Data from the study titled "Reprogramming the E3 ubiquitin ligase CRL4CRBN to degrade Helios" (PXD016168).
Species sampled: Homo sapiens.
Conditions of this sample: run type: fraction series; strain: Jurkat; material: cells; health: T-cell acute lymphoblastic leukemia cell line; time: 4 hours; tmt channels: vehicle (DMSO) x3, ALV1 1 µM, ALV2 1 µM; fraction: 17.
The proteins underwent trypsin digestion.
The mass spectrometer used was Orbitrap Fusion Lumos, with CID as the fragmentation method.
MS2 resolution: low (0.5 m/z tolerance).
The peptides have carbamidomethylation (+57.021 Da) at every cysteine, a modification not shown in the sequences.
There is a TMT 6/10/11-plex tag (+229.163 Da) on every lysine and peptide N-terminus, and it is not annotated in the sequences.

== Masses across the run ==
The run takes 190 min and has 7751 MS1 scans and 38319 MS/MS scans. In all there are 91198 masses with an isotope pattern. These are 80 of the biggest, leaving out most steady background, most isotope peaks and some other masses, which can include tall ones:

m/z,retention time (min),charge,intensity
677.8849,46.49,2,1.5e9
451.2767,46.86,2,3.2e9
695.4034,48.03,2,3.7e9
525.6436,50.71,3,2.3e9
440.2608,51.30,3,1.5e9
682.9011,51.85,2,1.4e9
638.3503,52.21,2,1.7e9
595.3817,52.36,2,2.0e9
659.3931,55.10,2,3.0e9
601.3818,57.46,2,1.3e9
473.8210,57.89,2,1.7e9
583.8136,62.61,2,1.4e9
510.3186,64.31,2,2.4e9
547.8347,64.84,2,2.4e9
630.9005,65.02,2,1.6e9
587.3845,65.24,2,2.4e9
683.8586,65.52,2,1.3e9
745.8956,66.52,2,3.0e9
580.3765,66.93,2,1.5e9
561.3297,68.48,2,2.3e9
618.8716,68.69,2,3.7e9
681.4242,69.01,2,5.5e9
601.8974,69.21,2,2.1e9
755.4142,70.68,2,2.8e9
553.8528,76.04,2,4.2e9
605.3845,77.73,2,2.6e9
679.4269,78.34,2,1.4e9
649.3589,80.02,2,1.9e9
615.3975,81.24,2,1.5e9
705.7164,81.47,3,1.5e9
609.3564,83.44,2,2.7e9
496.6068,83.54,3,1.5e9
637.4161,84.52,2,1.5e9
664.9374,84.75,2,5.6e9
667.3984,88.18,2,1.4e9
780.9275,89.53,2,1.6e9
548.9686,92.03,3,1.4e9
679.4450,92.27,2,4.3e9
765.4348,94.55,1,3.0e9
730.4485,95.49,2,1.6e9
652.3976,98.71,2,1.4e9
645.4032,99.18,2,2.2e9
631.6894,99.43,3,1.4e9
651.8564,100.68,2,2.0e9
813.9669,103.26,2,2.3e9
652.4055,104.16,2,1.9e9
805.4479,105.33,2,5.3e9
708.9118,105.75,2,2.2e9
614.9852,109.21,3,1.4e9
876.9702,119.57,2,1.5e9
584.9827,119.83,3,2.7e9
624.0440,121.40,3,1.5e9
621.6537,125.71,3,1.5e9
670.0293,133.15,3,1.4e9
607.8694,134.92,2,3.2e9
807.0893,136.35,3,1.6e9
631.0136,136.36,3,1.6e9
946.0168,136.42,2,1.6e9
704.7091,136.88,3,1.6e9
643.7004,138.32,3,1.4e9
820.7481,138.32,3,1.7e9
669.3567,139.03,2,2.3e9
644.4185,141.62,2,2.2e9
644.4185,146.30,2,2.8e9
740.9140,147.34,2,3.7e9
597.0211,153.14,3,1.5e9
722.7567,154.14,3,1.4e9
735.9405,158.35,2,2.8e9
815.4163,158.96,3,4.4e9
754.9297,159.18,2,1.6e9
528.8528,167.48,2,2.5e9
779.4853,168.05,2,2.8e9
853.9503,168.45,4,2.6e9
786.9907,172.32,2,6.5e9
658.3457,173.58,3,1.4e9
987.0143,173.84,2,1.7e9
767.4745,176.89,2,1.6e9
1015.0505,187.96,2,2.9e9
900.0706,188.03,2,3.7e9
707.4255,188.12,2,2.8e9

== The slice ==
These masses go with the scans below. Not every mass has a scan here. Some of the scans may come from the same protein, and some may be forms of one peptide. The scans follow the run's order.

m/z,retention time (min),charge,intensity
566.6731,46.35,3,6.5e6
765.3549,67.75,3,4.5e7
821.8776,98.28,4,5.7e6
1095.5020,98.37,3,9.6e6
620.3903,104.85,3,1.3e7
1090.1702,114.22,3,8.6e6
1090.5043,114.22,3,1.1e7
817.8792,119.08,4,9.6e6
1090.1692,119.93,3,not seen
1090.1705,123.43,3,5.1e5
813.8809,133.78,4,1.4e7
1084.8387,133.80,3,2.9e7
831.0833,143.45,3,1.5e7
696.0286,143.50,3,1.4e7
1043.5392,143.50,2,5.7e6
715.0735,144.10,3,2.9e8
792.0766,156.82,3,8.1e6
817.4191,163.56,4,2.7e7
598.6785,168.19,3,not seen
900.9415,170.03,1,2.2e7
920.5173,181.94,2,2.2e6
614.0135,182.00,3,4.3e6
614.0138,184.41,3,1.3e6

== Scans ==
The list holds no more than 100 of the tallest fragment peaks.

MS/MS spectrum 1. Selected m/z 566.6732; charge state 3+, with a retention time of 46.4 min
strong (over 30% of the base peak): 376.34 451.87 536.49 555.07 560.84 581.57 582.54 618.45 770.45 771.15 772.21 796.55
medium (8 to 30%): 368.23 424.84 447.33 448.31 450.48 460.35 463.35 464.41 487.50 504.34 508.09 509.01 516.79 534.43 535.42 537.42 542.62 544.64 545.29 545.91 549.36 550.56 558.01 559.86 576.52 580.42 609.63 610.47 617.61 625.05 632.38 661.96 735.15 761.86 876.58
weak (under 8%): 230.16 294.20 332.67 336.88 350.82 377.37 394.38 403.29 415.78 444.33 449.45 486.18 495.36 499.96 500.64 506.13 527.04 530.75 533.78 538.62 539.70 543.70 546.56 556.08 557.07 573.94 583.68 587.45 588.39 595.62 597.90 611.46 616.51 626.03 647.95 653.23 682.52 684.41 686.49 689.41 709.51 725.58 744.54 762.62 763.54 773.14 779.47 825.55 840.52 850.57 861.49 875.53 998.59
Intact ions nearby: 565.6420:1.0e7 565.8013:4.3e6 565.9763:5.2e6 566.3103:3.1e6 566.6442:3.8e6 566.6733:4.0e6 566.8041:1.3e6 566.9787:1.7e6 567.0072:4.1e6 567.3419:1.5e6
Candidates, best first: no peptide assigned

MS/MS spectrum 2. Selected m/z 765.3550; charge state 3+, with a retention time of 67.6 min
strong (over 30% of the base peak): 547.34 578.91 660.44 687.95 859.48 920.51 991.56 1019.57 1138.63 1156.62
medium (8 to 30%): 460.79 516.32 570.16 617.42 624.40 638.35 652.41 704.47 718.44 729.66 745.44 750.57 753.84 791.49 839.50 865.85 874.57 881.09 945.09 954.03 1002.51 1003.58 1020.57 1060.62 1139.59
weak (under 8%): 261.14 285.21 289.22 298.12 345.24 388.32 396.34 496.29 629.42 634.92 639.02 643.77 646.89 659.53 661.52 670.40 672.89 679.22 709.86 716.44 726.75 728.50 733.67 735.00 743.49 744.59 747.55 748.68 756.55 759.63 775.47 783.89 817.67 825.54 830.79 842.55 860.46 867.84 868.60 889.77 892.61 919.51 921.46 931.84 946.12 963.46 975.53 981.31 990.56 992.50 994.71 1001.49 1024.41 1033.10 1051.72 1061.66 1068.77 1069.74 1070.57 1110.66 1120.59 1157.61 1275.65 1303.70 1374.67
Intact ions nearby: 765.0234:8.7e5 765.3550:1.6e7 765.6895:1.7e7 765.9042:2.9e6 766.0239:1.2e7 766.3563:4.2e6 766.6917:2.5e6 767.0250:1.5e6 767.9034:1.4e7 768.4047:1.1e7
Candidates, best first:
  DSDLMEAFHCNQTQVNR, almost certain
Source protein: Cell cycle checkpoint protein RAD1 (RAD1, O60671)
Identified fragments: [(289.22, "y2"), (345.24, "b1"), (388.32, "y3"), (460.79, "b6++"), (516.32, "y4"), (547.34, "b3"), (570.16, "b8++ or y9-H2O++"), (578.91, "y9++"), (617.42, "y5"), (638.35, "b9++"), (652.41, "y10++"), (660.44, "b4"), (661.52, "b4 isotope"), (687.95, "y11++"), (718.44, "b10++"), (728.50, "y6-NH3"), (745.44, "y6"), (775.47, "b11++"), (791.49, "b5"), (839.50, "b12++"), (859.48, "y7"), (860.46, "y7 isotope"), (874.57, "y14++"), (881.09, "b13-H2O++"), (920.51, "b6"), (921.46, "b6 isotope"), (945.09, "b14-H2O++"), (954.03, "b14++"), (975.53, "y16++"), (991.56, "b7"), (992.50, "b7 isotope"), (1002.51, "y8-NH3"), (1003.58, "b15++"), (1019.57, "y8"), (1020.57, "y8 isotope"), (1060.62, "b16++"), (1120.59, "b8-H2O"), (1138.63, "b8"), (1139.59, "b8 isotope"), (1156.62, "y9"), (1157.61, "y9 isotope"), (1275.65, "b9"), (1303.70, "y10"), (1374.67, "y11")]

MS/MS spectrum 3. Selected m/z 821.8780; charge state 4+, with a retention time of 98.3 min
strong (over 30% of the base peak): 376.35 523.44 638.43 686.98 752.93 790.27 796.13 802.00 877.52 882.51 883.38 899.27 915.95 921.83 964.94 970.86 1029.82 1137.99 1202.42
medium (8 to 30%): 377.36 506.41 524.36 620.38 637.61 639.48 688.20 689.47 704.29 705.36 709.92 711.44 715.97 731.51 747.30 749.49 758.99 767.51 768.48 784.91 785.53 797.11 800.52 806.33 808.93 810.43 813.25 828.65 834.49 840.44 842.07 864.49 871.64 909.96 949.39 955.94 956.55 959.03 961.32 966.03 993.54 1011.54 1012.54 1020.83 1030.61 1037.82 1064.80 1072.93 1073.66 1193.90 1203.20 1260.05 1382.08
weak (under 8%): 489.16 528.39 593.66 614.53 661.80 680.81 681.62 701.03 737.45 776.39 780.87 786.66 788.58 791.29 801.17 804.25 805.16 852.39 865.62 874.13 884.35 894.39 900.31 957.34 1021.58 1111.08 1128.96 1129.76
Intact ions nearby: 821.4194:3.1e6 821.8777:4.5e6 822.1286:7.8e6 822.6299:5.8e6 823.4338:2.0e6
Candidates, best first:
  DGTWPSAQLHVM[Oxidation]NNNM[Oxidation]SEEDEDFK, almost certain
Source protein: Ubiquitin carboxyl-terminal hydrolase 11 (USP11, P51784)
Identified fragments: [(376.35, "y1"), (377.36, "y1 isotope"), (506.41, "y2-NH3 or y6++"), (523.44, "y2"), (524.36, "y2 isotope"), (614.53, "y8++"), (620.38, "y3-H2O"), (638.43, "y3"), (639.48, "y3 isotope"), (689.47, "b4"), (711.44, "b11++"), (749.49, "y4-H2O"), (767.51, "y4"), (784.91, "b12++"), (802.00, "y11++"), (842.07, "b13++"), (864.49, "y5-H2O"), (865.62, "y5-H2O isotope"), (882.51, "y5"), (899.27, "b14++"), (993.54, "y6-H2O"), (1011.54, "y6"), (1012.54, "y6 isotope"), (1029.82, "b16++"), (1137.99, "b18++"), (1202.42, "b19++")]

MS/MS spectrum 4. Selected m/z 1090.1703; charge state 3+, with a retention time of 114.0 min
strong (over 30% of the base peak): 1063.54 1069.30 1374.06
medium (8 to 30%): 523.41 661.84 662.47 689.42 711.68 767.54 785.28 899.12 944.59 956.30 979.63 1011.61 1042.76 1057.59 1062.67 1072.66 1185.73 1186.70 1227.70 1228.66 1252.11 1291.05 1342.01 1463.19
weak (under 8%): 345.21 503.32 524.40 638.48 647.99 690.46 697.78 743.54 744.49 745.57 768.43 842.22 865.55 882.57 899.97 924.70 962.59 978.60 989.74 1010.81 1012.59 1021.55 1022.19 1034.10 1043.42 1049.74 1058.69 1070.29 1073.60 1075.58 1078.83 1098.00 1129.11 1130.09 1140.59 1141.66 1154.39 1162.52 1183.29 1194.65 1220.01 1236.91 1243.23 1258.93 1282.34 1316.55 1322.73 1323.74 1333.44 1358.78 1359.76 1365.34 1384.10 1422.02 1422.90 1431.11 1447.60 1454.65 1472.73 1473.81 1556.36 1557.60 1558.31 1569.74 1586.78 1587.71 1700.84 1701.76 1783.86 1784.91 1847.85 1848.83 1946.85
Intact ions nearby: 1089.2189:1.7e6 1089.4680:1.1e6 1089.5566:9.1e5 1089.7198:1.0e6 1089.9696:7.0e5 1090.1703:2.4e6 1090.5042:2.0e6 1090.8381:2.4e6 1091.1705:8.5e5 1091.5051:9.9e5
Against scan 3, the neutral mass is about 15.99 Da lighter. The peaks in common include that scan's b11++, b12++, b14++, y2, y3, y4, y5 and y6. Shifted by that mass, divided by the ion's charge: that scan's b16++ to 1021.55.
Candidates, best first:
  DGTWPSAQLHVM[Oxidation]NNNMSEEDEDFK, almost certain
Source protein: Ubiquitin carboxyl-terminal hydrolase 11 (USP11, P51784)
Identified fragments: [(345.21, "b1"), (503.32, "b3"), (523.41, "y2"), (524.40, "y2 isotope"), (638.48, "y3"), (661.84, "b10++"), (689.42, "b4"), (690.46, "b4 isotope"), (711.68, "b11++"), (767.54, "y4"), (785.28, "b12++"), (865.55, "y5-NH3"), (882.57, "y5"), (899.12, "b14++"), (924.70, "y13++"), (944.59, "b7"), (956.30, "b15++"), (1011.61, "y6"), (1021.55, "b16++"), (1042.76, "y15++"), (1072.66, "b8"), (1073.60, "b8 isotope"), (1140.59, "y7"), (1141.66, "y7 isotope"), (1185.73, "b9"), (1186.70, "b9 isotope"), (1227.70, "y8"), (1228.66, "y8 isotope"), (1291.05, "y20++"), (1322.73, "b10"), (1323.74, "b10 isotope"), (1358.78, "y9"), (1359.76, "y9 isotope"), (1374.06, "b22++"), (1472.73, "y10"), (1473.81, "y10 isotope"), (1569.74, "y11-NH3"), (1586.78, "y11"), (1587.71, "y11 isotope"), (1700.84, "y12"), (1701.76, "y12 isotope"), (1847.85, "y13"), (1848.83, "y13 isotope"), (1946.85, "y14")]

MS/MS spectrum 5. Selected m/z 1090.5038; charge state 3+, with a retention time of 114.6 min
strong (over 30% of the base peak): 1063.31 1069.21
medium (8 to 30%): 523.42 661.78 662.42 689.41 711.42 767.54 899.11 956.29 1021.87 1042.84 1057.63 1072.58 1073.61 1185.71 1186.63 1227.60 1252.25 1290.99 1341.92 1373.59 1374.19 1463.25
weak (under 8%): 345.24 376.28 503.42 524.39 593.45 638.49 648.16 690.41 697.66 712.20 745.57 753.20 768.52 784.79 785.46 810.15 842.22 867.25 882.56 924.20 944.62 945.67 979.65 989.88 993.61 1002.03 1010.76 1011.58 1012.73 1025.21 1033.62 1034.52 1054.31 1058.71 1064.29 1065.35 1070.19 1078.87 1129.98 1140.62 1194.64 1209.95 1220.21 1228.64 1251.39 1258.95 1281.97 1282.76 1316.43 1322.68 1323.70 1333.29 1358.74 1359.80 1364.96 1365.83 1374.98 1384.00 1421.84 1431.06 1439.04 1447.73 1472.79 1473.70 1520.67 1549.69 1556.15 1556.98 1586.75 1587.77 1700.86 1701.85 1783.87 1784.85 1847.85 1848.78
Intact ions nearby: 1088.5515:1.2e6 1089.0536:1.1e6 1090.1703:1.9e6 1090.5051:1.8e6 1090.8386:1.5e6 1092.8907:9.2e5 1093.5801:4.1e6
Candidates, best first:
  DGTWPSAQLHVM[Oxidation]NNN[Deamidated]MSEEDEDFK, less likely
  DGTWPSAQLHVM[Oxidation]N[Deamidated]NNMSEEDEDFK, less likely
  DGTWPSAQLHVM[Oxidation]NN[Deamidated]NMSEEDEDFK, less likely
Source protein: Ubiquitin carboxyl-terminal hydrolase 11 (USP11, P51784)
Identified fragments for the leading candidate: [(345.24, "b1"), (376.28, "y1"), (503.42, "b3"), (523.42, "y2"), (524.39, "y2 isotope"), (638.49, "y3"), (661.78, "b10++"), (689.41, "b4"), (690.41, "b4 isotope"), (711.42, "b11++"), (767.54, "y4"), (882.56, "y5"), (899.11, "b14++"), (944.62, "b7"), (945.67, "b7 isotope"), (956.29, "b15++"), (993.61, "y6-H2O"), (1021.87, "b16++"), (1042.84, "y15++"), (1072.58, "b8"), (1073.61, "b8 isotope"), (1140.62, "y7"), (1185.71, "b9"), (1186.63, "b9 isotope"), (1194.64, "b19++"), (1227.60, "y8"), (1228.64, "y8 isotope"), (1252.25, "b20++"), (1290.99, "y20++"), (1322.68, "b10"), (1323.70, "b10 isotope"), (1358.74, "y9"), (1359.80, "y9 isotope"), (1374.19, "b22++"), (1421.84, "b11"), (1447.73, "b23++"), (1463.25, "y23++"), (1701.85, "y12")]

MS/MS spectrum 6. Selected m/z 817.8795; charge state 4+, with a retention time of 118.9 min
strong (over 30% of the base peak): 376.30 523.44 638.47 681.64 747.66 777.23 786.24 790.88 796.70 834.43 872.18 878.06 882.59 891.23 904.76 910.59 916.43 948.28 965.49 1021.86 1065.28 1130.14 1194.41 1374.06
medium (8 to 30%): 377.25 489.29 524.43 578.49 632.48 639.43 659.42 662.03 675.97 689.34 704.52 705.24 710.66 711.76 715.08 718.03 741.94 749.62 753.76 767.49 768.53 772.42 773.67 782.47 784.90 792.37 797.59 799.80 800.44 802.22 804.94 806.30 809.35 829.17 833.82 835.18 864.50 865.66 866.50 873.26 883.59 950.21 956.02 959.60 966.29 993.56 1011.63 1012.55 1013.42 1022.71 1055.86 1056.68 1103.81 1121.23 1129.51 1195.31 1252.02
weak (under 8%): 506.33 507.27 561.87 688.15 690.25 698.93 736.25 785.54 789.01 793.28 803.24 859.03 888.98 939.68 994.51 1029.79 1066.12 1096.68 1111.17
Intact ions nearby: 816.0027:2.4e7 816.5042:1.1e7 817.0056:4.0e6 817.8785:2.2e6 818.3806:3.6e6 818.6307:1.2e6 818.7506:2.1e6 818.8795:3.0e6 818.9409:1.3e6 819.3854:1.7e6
Same neutral mass as scan 4, in a different charge state, but 5 min later. A modification may sit on another residue here, which would move the fragments between the two sites. The peaks in common include scan 4's b11++, b16++, b22++, y2, y3, y4, y5 and y6.
Candidates, best first:
  DGTWPSAQLHVMNNNM[Oxidation]SEEDEDFK, about even
  DGTWPSAQLHVM[Oxidation]NNNMSEEDEDFK, about even
Source protein: Ubiquitin carboxyl-terminal hydrolase 11 (USP11, P51784)
Identified fragments for the leading candidate: [(376.30, "y1"), (377.25, "y1 isotope"), (523.44, "y2"), (524.43, "y2 isotope"), (638.47, "y3"), (639.43, "y3 isotope"), (662.03, "b10++"), (688.15, "y9++"), (689.34, "b4"), (690.25, "b4 isotope"), (711.76, "b11++"), (767.49, "y4"), (768.53, "y4 isotope"), (777.23, "b12++"), (859.03, "y12++"), (864.50, "y5-H2O"), (882.59, "y5"), (883.59, "y5 isotope"), (891.23, "b14++"), (948.28, "b15++"), (993.56, "y6-H2O"), (1011.63, "y6"), (1012.55, "y6 isotope"), (1021.86, "b16++"), (1065.28, "b17++"), (1129.51, "b18++"), (1194.41, "b19++"), (1252.02, "b20++"), (1374.06, "b22++")]

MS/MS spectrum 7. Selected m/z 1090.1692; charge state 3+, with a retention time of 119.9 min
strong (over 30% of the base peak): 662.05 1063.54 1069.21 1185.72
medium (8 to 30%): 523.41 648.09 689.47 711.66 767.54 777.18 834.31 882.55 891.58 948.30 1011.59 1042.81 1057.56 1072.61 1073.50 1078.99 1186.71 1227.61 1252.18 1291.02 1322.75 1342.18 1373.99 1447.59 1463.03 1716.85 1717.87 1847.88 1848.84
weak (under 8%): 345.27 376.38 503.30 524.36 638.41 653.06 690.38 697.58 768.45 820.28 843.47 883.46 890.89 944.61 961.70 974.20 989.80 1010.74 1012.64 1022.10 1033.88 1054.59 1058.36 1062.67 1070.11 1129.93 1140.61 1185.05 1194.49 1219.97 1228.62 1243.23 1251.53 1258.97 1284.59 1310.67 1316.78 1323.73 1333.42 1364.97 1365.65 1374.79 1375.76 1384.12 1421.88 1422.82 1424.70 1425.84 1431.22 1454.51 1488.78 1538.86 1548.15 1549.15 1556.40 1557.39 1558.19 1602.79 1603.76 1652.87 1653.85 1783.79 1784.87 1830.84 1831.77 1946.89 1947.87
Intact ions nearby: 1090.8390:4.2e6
Same precursor as scan 4, but 6 min later. A modification may sit on another residue here, which would move the fragments between the two sites. Shared peaks include that scan's y5, y6, y7, y8, y13, y14, y15++ and y20++.
Candidates, best first:
  DGTWPSAQLHVMNNNM[Oxidation]SEEDEDFK, almost certain
Source protein: Ubiquitin carboxyl-terminal hydrolase 11 (USP11, P51784)
Identified fragments: [(345.27, "b1"), (376.38, "y1"), (503.30, "b3"), (523.41, "y2"), (524.36, "y2 isotope"), (638.41, "y3"), (662.05, "b10++"), (689.47, "b4"), (690.38, "b4 isotope"), (711.66, "b11++"), (767.54, "y4"), (777.18, "b12++"), (834.31, "b13++"), (882.55, "y5"), (883.46, "y5 isotope"), (944.61, "b7"), (948.30, "b15++"), (974.20, "y14++"), (1011.59, "y6"), (1042.81, "y15++"), (1054.59, "b8-H2O"), (1072.61, "b8"), (1073.50, "b8 isotope"), (1140.61, "y7"), (1185.72, "b9"), (1186.71, "b9 isotope"), (1227.61, "y8"), (1228.62, "y8 isotope"), (1291.02, "y20++"), (1322.75, "b10"), (1323.73, "b10 isotope"), (1373.99, "b22++"), (1421.88, "b11"), (1422.82, "b11 isotope"), (1447.59, "b23++"), (1463.03, "y23++"), (1488.78, "y10"), (1602.79, "y11"), (1603.76, "y11 isotope"), (1716.85, "y12"), (1717.87, "y12 isotope"), (1830.84, "y13-NH3"), (1831.77, "y13-NH3 isotope"), (1847.88, "y13"), (1848.84, "y13 isotope"), (1946.89, "y14")]

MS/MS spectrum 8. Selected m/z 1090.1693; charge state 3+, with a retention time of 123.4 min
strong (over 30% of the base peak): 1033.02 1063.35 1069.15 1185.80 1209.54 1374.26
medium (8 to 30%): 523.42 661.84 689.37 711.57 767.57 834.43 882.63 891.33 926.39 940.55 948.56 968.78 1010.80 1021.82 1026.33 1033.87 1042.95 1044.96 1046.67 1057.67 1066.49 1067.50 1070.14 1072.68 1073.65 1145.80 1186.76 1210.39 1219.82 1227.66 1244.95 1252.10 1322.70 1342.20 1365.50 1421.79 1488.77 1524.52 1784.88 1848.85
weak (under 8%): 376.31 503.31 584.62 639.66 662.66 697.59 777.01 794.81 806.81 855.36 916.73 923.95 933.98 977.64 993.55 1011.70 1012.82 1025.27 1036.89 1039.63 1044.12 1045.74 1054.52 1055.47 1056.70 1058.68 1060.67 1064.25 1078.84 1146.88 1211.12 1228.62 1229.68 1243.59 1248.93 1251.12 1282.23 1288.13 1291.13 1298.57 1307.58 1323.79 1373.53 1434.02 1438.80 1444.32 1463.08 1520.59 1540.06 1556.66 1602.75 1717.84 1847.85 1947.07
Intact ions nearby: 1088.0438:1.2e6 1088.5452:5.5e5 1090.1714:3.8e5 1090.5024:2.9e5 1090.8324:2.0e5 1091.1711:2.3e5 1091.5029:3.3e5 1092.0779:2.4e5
Same precursor as scan 7, but 3 min later. Shared peaks include that scan's y4, y5, y8, y10, y11, y13, y14 and y23++.
Candidates, best first:
  DGTWPSAQLHVMNNNM[Oxidation]SEEDEDFK, almost certain
Source protein: Ubiquitin carboxyl-terminal hydrolase 11 (USP11, P51784)
Identified fragments: [(376.31, "y1"), (503.31, "b3"), (523.42, "y2"), (661.84, "b10++"), (689.37, "b4"), (711.57, "b11++"), (767.57, "y4"), (777.01, "b12++"), (882.63, "y5"), (891.33, "b14++"), (926.39, "b7-H2O"), (993.55, "y6-H2O"), (1021.82, "b16++"), (1054.52, "b8-H2O"), (1055.47, "b8-H2O isotope"), (1072.68, "b8"), (1073.65, "b8 isotope"), (1185.80, "b9"), (1186.76, "b9 isotope"), (1209.54, "y8-H2O"), (1210.39, "y8-H2O isotope"), (1227.66, "y8"), (1228.62, "y8 isotope"), (1322.70, "b10"), (1323.79, "b10 isotope"), (1421.79, "b11"), (1463.08, "y23++"), (1488.77, "y10"), (1602.75, "y11"), (1847.85, "y13"), (1947.07, "y14")]

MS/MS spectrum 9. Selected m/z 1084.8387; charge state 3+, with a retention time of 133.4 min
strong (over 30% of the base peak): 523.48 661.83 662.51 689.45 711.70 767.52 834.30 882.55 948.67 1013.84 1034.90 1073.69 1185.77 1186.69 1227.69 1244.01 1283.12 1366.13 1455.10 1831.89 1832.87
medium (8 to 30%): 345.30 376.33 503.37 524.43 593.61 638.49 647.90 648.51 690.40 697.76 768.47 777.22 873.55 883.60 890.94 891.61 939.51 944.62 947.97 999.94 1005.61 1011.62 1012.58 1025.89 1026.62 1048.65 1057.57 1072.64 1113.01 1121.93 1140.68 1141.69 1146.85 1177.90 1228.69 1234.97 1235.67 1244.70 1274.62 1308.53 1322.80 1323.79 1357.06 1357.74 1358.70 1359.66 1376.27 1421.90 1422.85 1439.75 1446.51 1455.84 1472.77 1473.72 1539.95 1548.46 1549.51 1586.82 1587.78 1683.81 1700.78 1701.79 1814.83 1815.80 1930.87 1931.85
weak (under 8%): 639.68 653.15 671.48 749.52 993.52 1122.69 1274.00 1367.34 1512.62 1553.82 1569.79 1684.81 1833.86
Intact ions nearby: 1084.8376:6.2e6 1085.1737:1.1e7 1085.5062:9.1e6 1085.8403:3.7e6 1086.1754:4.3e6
Relative to scan 7, the neutral mass is about 15.99 Da lighter. The peaks in common include that scan's y1, y2, y3, y4, y5, y6, y7 and y8. Moved by the same mass: that scan's y10 to 1472.77, y11 to 1586.82, y12 to 1700.78, y13 to 1831.89, y14 to 1930.87.
Candidates, best first:
  DGTWPSAQLHVMNNNMSEEDEDFK, almost certain
Source protein: Ubiquitin carboxyl-terminal hydrolase 11 (USP11, P51784)
Identified fragments: [(345.30, "b1"), (376.33, "y1"), (503.37, "b3"), (523.48, "y2"), (524.43, "y2 isotope"), (638.49, "y3"), (661.83, "b10++"), (671.48, "b4-H2O"), (689.45, "b4"), (690.40, "b4 isotope"), (711.70, "b11++"), (749.52, "y4-H2O"), (767.52, "y4"), (777.22, "b12++"), (834.30, "b13++"), (873.55, "b6"), (882.55, "y5"), (883.60, "y5 isotope"), (890.94, "b14++"), (944.62, "b7"), (947.97, "b15++"), (993.52, "y6-H2O"), (1011.62, "y6"), (1012.58, "y6 isotope"), (1013.84, "b16++"), (1034.90, "y15++"), (1072.64, "b8"), (1121.93, "b18++"), (1140.68, "y7"), (1141.69, "y7 isotope"), (1185.77, "b9"), (1186.69, "b9 isotope"), (1227.69, "y8"), (1228.69, "y8 isotope"), (1244.01, "b20++"), (1308.53, "b21++"), (1322.80, "b10"), (1323.79, "b10 isotope"), (1358.70, "y9"), (1359.66, "y9 isotope"), (1421.90, "b11"), (1422.85, "b11 isotope"), (1455.10, "y23++"), (1472.77, "y10"), (1473.72, "y10 isotope"), (1569.79, "y11-NH3"), (1586.82, "y11"), (1587.78, "y11 isotope"), (1683.81, "y12-NH3"), (1684.81, "y12-NH3 isotope"), (1700.78, "y12"), (1701.79, "y12 isotope"), (1814.83, "y13-NH3"), (1815.80, "y13-NH3 isotope"), (1831.89, "y13"), (1832.87, "y13 isotope"), (1930.87, "y14"), (1931.85, "y14 isotope")]

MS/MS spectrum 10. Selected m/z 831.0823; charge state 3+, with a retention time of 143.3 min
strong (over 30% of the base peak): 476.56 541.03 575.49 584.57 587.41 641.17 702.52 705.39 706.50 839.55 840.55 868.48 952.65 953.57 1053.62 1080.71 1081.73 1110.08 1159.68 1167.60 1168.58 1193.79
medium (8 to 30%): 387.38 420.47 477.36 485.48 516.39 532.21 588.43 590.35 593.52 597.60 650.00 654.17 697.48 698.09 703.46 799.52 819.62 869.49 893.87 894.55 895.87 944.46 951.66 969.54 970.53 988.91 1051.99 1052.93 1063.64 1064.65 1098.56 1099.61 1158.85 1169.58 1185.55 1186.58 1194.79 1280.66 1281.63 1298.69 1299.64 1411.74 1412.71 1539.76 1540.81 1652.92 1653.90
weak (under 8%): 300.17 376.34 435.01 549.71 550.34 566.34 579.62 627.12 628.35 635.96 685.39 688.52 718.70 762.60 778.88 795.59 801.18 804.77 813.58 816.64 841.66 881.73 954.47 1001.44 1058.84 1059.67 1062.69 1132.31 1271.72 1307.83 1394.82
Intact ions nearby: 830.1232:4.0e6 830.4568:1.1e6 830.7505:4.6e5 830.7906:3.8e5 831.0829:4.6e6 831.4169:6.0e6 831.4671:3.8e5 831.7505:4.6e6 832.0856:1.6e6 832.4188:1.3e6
Candidates, best first:
  CAEDYTESLLQLHDAEIVR, almost certain
Source protein: Protein regulator of cytokinesis 1 (PRC1, O43663)
Identified fragments: [(387.38, "y3"), (420.47, "y7++"), (485.48, "b6++"), (516.39, "y4"), (541.03, "y9++"), (587.41, "y5"), (588.43, "y5 isotope"), (590.35, "b3"), (593.52, "b8++"), (597.60, "y10++"), (641.17, "b9-H2O++"), (650.00, "b9++"), (654.17, "y11++"), (685.39, "y6-NH3"), (688.52, "y12-H2O++"), (697.48, "y12++ or b10-H2O++"), (702.52, "y6"), (703.46, "y6 isotope"), (705.39, "b4"), (839.55, "y7"), (840.55, "y7 isotope"), (868.48, "b5"), (869.49, "b5 isotope"), (895.87, "b13++"), (951.66, "y16++"), (952.65, "y8"), (969.54, "b6"), (970.53, "b6 isotope"), (988.91, "b15++"), (1051.99, "y18++"), (1062.69, "y9-H2O"), (1063.64, "y9-NH3"), (1064.65, "y9-NH3 isotope"), (1080.71, "y9"), (1081.73, "y9 isotope"), (1098.56, "b7"), (1099.61, "b7 isotope"), (1167.60, "b8-H2O"), (1185.55, "b8"), (1186.58, "b8 isotope"), (1193.79, "y10"), (1194.79, "y10 isotope"), (1280.66, "b9-H2O"), (1298.69, "b9"), (1411.74, "b10"), (1539.76, "b11"), (1652.92, "b12")]

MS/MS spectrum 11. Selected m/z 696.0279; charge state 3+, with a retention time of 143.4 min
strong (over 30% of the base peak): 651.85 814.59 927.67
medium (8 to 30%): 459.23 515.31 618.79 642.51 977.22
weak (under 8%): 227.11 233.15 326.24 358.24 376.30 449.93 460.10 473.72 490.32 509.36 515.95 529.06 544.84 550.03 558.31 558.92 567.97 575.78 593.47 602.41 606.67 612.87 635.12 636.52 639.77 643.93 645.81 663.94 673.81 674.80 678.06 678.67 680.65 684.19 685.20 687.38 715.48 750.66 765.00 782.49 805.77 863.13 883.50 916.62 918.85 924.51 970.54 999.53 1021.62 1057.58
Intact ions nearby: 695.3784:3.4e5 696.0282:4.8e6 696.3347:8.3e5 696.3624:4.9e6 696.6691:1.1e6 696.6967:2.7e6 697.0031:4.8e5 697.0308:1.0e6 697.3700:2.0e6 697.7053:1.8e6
Candidates, best first:
  CVLLSNLSSTSHVPEVD, almost certain
Source protein: Fatty acid synthase (FASN, P49327)
Identified fragments: [(459.23, "y4"), (460.10, "y4 isotope"), (515.31, "b7++"), (558.31, "y5"), (558.92, "b8++"), (593.47, "b9-H2O++"), (602.41, "b3"), (643.93, "b10-H2O++"), (715.48, "b4"), (765.00, "b12++"), (782.49, "y7"), (814.59, "b13++"), (863.13, "b14++"), (883.50, "y8"), (916.62, "b6"), (927.67, "b15++"), (970.54, "y9"), (977.22, "b16++"), (1057.58, "y10")]

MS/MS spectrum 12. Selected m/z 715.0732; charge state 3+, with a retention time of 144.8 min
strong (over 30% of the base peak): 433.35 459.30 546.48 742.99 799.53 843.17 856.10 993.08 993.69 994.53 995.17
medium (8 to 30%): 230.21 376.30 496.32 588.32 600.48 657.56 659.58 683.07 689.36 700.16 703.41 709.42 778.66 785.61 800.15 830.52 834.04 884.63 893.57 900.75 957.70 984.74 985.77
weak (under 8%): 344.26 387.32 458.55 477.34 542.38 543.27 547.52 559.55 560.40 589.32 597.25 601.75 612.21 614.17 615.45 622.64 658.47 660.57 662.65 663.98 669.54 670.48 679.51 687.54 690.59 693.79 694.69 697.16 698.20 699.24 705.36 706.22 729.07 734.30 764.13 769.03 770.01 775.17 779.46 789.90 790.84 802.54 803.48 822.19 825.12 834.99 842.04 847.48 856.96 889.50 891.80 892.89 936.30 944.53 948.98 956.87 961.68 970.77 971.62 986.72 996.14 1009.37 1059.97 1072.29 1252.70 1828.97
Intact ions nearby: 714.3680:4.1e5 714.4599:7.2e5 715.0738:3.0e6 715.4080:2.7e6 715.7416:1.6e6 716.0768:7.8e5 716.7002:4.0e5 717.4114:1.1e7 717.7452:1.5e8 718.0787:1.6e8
Candidates, best first: unidentified

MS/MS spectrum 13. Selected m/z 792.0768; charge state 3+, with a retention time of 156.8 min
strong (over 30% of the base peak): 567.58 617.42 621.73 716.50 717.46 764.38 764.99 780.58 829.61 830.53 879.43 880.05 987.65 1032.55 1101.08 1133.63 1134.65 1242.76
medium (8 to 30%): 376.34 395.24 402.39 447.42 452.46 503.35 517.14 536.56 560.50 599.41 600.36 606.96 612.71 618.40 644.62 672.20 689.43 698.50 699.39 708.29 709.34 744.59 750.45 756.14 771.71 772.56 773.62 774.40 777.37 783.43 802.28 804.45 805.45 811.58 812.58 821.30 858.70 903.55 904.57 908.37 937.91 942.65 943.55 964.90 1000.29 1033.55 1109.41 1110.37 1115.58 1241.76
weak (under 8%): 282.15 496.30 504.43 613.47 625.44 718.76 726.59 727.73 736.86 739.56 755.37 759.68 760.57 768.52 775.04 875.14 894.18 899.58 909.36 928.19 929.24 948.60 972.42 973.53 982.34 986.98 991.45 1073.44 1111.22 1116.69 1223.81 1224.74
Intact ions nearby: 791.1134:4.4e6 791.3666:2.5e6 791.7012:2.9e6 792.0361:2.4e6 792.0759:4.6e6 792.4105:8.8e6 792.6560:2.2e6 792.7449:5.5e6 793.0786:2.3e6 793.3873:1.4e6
Candidates, best first:
  CADIDVETPDSILVNTNLR, almost certain
Source protein: Putative Polycomb group protein ASXL2 (ASXL2, Q76L83)
Identified fragments: [(402.39, "y3"), (503.35, "y4"), (504.43, "y4 isotope"), (599.41, "y5-H2O"), (600.36, "y5-NH3"), (606.96, "b9-H2O++"), (617.42, "y5"), (618.40, "y5 isotope"), (621.73, "y11++"), (672.20, "y12++"), (689.43, "b4"), (698.50, "y6-H2O"), (716.50, "y6"), (764.38, "b12-H2O++"), (773.62, "b12++"), (804.45, "b5"), (805.45, "b5 isotope"), (811.58, "y7-H2O"), (812.58, "y7-NH3"), (829.61, "y7"), (879.43, "b14++"), (903.55, "b6"), (904.57, "b6 isotope"), (942.65, "y8"), (948.60, "y17-H2O++"), (986.98, "b16++"), (1032.55, "b7"), (1033.55, "b7 isotope"), (1115.58, "b8-H2O"), (1116.69, "b8-H2O isotope"), (1133.63, "b8"), (1241.76, "y11")]

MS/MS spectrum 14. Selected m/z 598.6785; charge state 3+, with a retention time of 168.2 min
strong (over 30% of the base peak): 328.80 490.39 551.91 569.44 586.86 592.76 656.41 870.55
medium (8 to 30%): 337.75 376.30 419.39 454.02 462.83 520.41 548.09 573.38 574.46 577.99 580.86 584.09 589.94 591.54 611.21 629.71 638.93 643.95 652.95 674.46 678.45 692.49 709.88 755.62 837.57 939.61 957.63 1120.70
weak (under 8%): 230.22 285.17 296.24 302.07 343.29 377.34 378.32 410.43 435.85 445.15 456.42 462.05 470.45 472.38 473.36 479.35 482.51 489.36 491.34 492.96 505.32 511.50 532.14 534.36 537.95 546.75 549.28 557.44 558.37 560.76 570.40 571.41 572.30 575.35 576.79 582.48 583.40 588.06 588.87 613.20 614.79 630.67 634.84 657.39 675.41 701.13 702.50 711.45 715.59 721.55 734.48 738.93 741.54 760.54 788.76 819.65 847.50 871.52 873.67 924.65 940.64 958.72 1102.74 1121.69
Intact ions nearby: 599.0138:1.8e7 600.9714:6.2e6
Candidates, best first: unassigned

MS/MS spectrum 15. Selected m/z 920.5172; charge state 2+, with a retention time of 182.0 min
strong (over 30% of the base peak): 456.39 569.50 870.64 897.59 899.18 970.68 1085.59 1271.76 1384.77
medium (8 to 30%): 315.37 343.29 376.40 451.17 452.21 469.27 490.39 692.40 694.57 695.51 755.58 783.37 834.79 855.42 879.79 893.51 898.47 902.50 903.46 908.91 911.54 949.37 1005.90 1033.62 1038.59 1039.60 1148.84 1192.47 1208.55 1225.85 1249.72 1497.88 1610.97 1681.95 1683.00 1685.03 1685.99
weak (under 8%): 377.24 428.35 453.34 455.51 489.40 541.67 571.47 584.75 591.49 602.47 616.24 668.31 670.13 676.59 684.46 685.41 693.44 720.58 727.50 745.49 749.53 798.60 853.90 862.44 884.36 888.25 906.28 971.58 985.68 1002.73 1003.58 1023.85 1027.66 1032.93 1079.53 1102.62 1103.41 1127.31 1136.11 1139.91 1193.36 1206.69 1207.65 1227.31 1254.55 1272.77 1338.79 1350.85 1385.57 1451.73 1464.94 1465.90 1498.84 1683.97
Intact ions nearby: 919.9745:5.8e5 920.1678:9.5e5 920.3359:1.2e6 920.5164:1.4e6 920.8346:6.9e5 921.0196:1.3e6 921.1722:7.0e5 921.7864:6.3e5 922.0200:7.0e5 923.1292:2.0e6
Candidates, best first:
  LIIWDS[Formyl]YTTNK, highly likely
Source protein: Guanine nucleotide-binding protein G(I)/G(S)/G(T) subunit beta-1 (GNB1, P62873) (or a close relative)
Identified fragments: [(315.37, "a1"), (343.29, "b1"), (376.40, "y1"), (377.24, "y1 isotope"), (456.39, "b2"), (490.39, "y2"), (569.50, "b3"), (591.49, "y3"), (692.40, "y4"), (693.44, "y4 isotope"), (727.50, "a4"), (749.53, "y10++"), (755.58, "b4"), (855.42, "y5"), (870.64, "b5"), (911.54, "prec-H2O++"), (970.68, "y6"), (971.58, "y6 isotope"), (985.68, "b6"), (1085.59, "y7"), (1249.72, "b8"), (1271.76, "y8"), (1272.77, "y8 isotope"), (1350.85, "b9"), (1384.77, "y9"), (1464.94, "b10"), (1465.90, "b10 isotope"), (1497.88, "y10"), (1498.84, "y10 isotope")]

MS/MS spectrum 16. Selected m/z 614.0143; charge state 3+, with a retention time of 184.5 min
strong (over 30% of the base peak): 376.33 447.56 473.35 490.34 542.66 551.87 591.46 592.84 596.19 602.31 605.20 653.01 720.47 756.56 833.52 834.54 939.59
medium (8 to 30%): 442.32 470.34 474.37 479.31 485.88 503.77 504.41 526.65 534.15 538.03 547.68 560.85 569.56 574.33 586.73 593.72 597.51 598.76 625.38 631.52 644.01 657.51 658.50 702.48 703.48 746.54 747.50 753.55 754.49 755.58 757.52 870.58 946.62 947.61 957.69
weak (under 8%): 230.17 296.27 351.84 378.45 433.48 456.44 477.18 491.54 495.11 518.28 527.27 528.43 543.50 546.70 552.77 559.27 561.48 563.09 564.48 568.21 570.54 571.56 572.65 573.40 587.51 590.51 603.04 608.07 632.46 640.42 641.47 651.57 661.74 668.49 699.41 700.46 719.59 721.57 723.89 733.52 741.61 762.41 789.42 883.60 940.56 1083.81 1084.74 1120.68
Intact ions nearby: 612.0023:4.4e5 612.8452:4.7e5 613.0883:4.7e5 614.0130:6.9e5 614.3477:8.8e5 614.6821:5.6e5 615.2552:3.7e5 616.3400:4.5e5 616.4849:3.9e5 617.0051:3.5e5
Same neutral mass as scan 15, in a different charge state, but 2 min later. A modification may sit on another residue here, which would move the fragments between the two sites. The peaks in common include scan 15's b2, b3, b5, y1, y2 and y3.
Candidates, best first:
  LIIWDSYT[Formyl]TNK, highly likely
Source protein: Guanine nucleotide-binding protein G(I)/G(S)/G(T) subunit beta-1 (GNB1, P62873) (or a close relative)
Identified fragments: [(296.27, "y3++"), (376.33, "y1"), (442.32, "y5++"), (456.44, "b2"), (470.34, "b6-H2O++"), (473.35, "y2-NH3"), (474.37, "y2-NH3 isotope"), (479.31, "b6++"), (485.88, "y6++"), (490.34, "y2"), (551.87, "b7-H2O++"), (560.85, "b7++"), (569.56, "b3"), (570.54, "b3 isotope"), (591.46, "y3"), (625.38, "b8++"), (702.48, "y4-H2O"), (720.47, "y4"), (721.57, "y4 isotope"), (870.58, "b5"), (883.60, "y5"), (939.59, "b6-H2O"), (940.56, "b6-H2O isotope"), (957.69, "b6"), (1120.68, "b7")]

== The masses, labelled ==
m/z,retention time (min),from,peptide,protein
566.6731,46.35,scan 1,not assigned,-
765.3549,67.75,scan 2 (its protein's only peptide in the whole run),DSDLMEAFHCNQTQVNR,RAD1 (rests on one peptide)
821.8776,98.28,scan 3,DGTWPSAQLHVM[Oxidation]NNNM[Oxidation]SEEDEDFK,USP11
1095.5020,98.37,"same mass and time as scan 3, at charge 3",DGTWPSAQLHVM[Oxidation]NNNM[Oxidation]SEEDEDFK,USP11
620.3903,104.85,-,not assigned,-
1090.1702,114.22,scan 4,DGTWPSAQLHVM[Oxidation]NNNMSEEDEDFK,USP11
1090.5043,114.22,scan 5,DGTWPSAQLHVM[Oxidation]NNN[Deamidated]MSEEDEDFK (uncertain),USP11
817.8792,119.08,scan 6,DGTWPSAQLHVMNNNM[Oxidation]SEEDEDFK (site uncertain),USP11
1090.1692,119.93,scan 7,DGTWPSAQLHVMNNNM[Oxidation]SEEDEDFK,USP11
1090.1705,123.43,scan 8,DGTWPSAQLHVMNNNM[Oxidation]SEEDEDFK,USP11
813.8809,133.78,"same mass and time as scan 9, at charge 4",DGTWPSAQLHVMNNNMSEEDEDFK,USP11
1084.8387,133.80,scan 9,DGTWPSAQLHVMNNNMSEEDEDFK,USP11
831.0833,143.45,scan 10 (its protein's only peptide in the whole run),CAEDYTESLLQLHDAEIVR,PRC1 (rests on one peptide)
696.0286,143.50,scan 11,CVLLSNLSSTSHVPEVD,FASN
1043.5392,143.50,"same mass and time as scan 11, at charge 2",CVLLSNLSSTSHVPEVD,FASN
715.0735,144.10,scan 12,not assigned,-
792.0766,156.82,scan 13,CADIDVETPDSILVNTNLR,ASXL2
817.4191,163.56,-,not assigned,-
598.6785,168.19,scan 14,not assigned,-
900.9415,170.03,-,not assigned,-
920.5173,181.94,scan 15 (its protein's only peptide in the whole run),LIIWDS[Formyl]YTTNK,GNB1 (or a close relative) (rests on one peptide)
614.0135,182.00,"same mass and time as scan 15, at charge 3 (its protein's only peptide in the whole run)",LIIWDS[Formyl]YTTNK,GNB1 (or a close relative) (rests on one peptide)
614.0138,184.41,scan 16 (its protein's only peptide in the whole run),LIIWDSYT[Formyl]TNK,GNB1 (or a close relative) (rests on one peptide)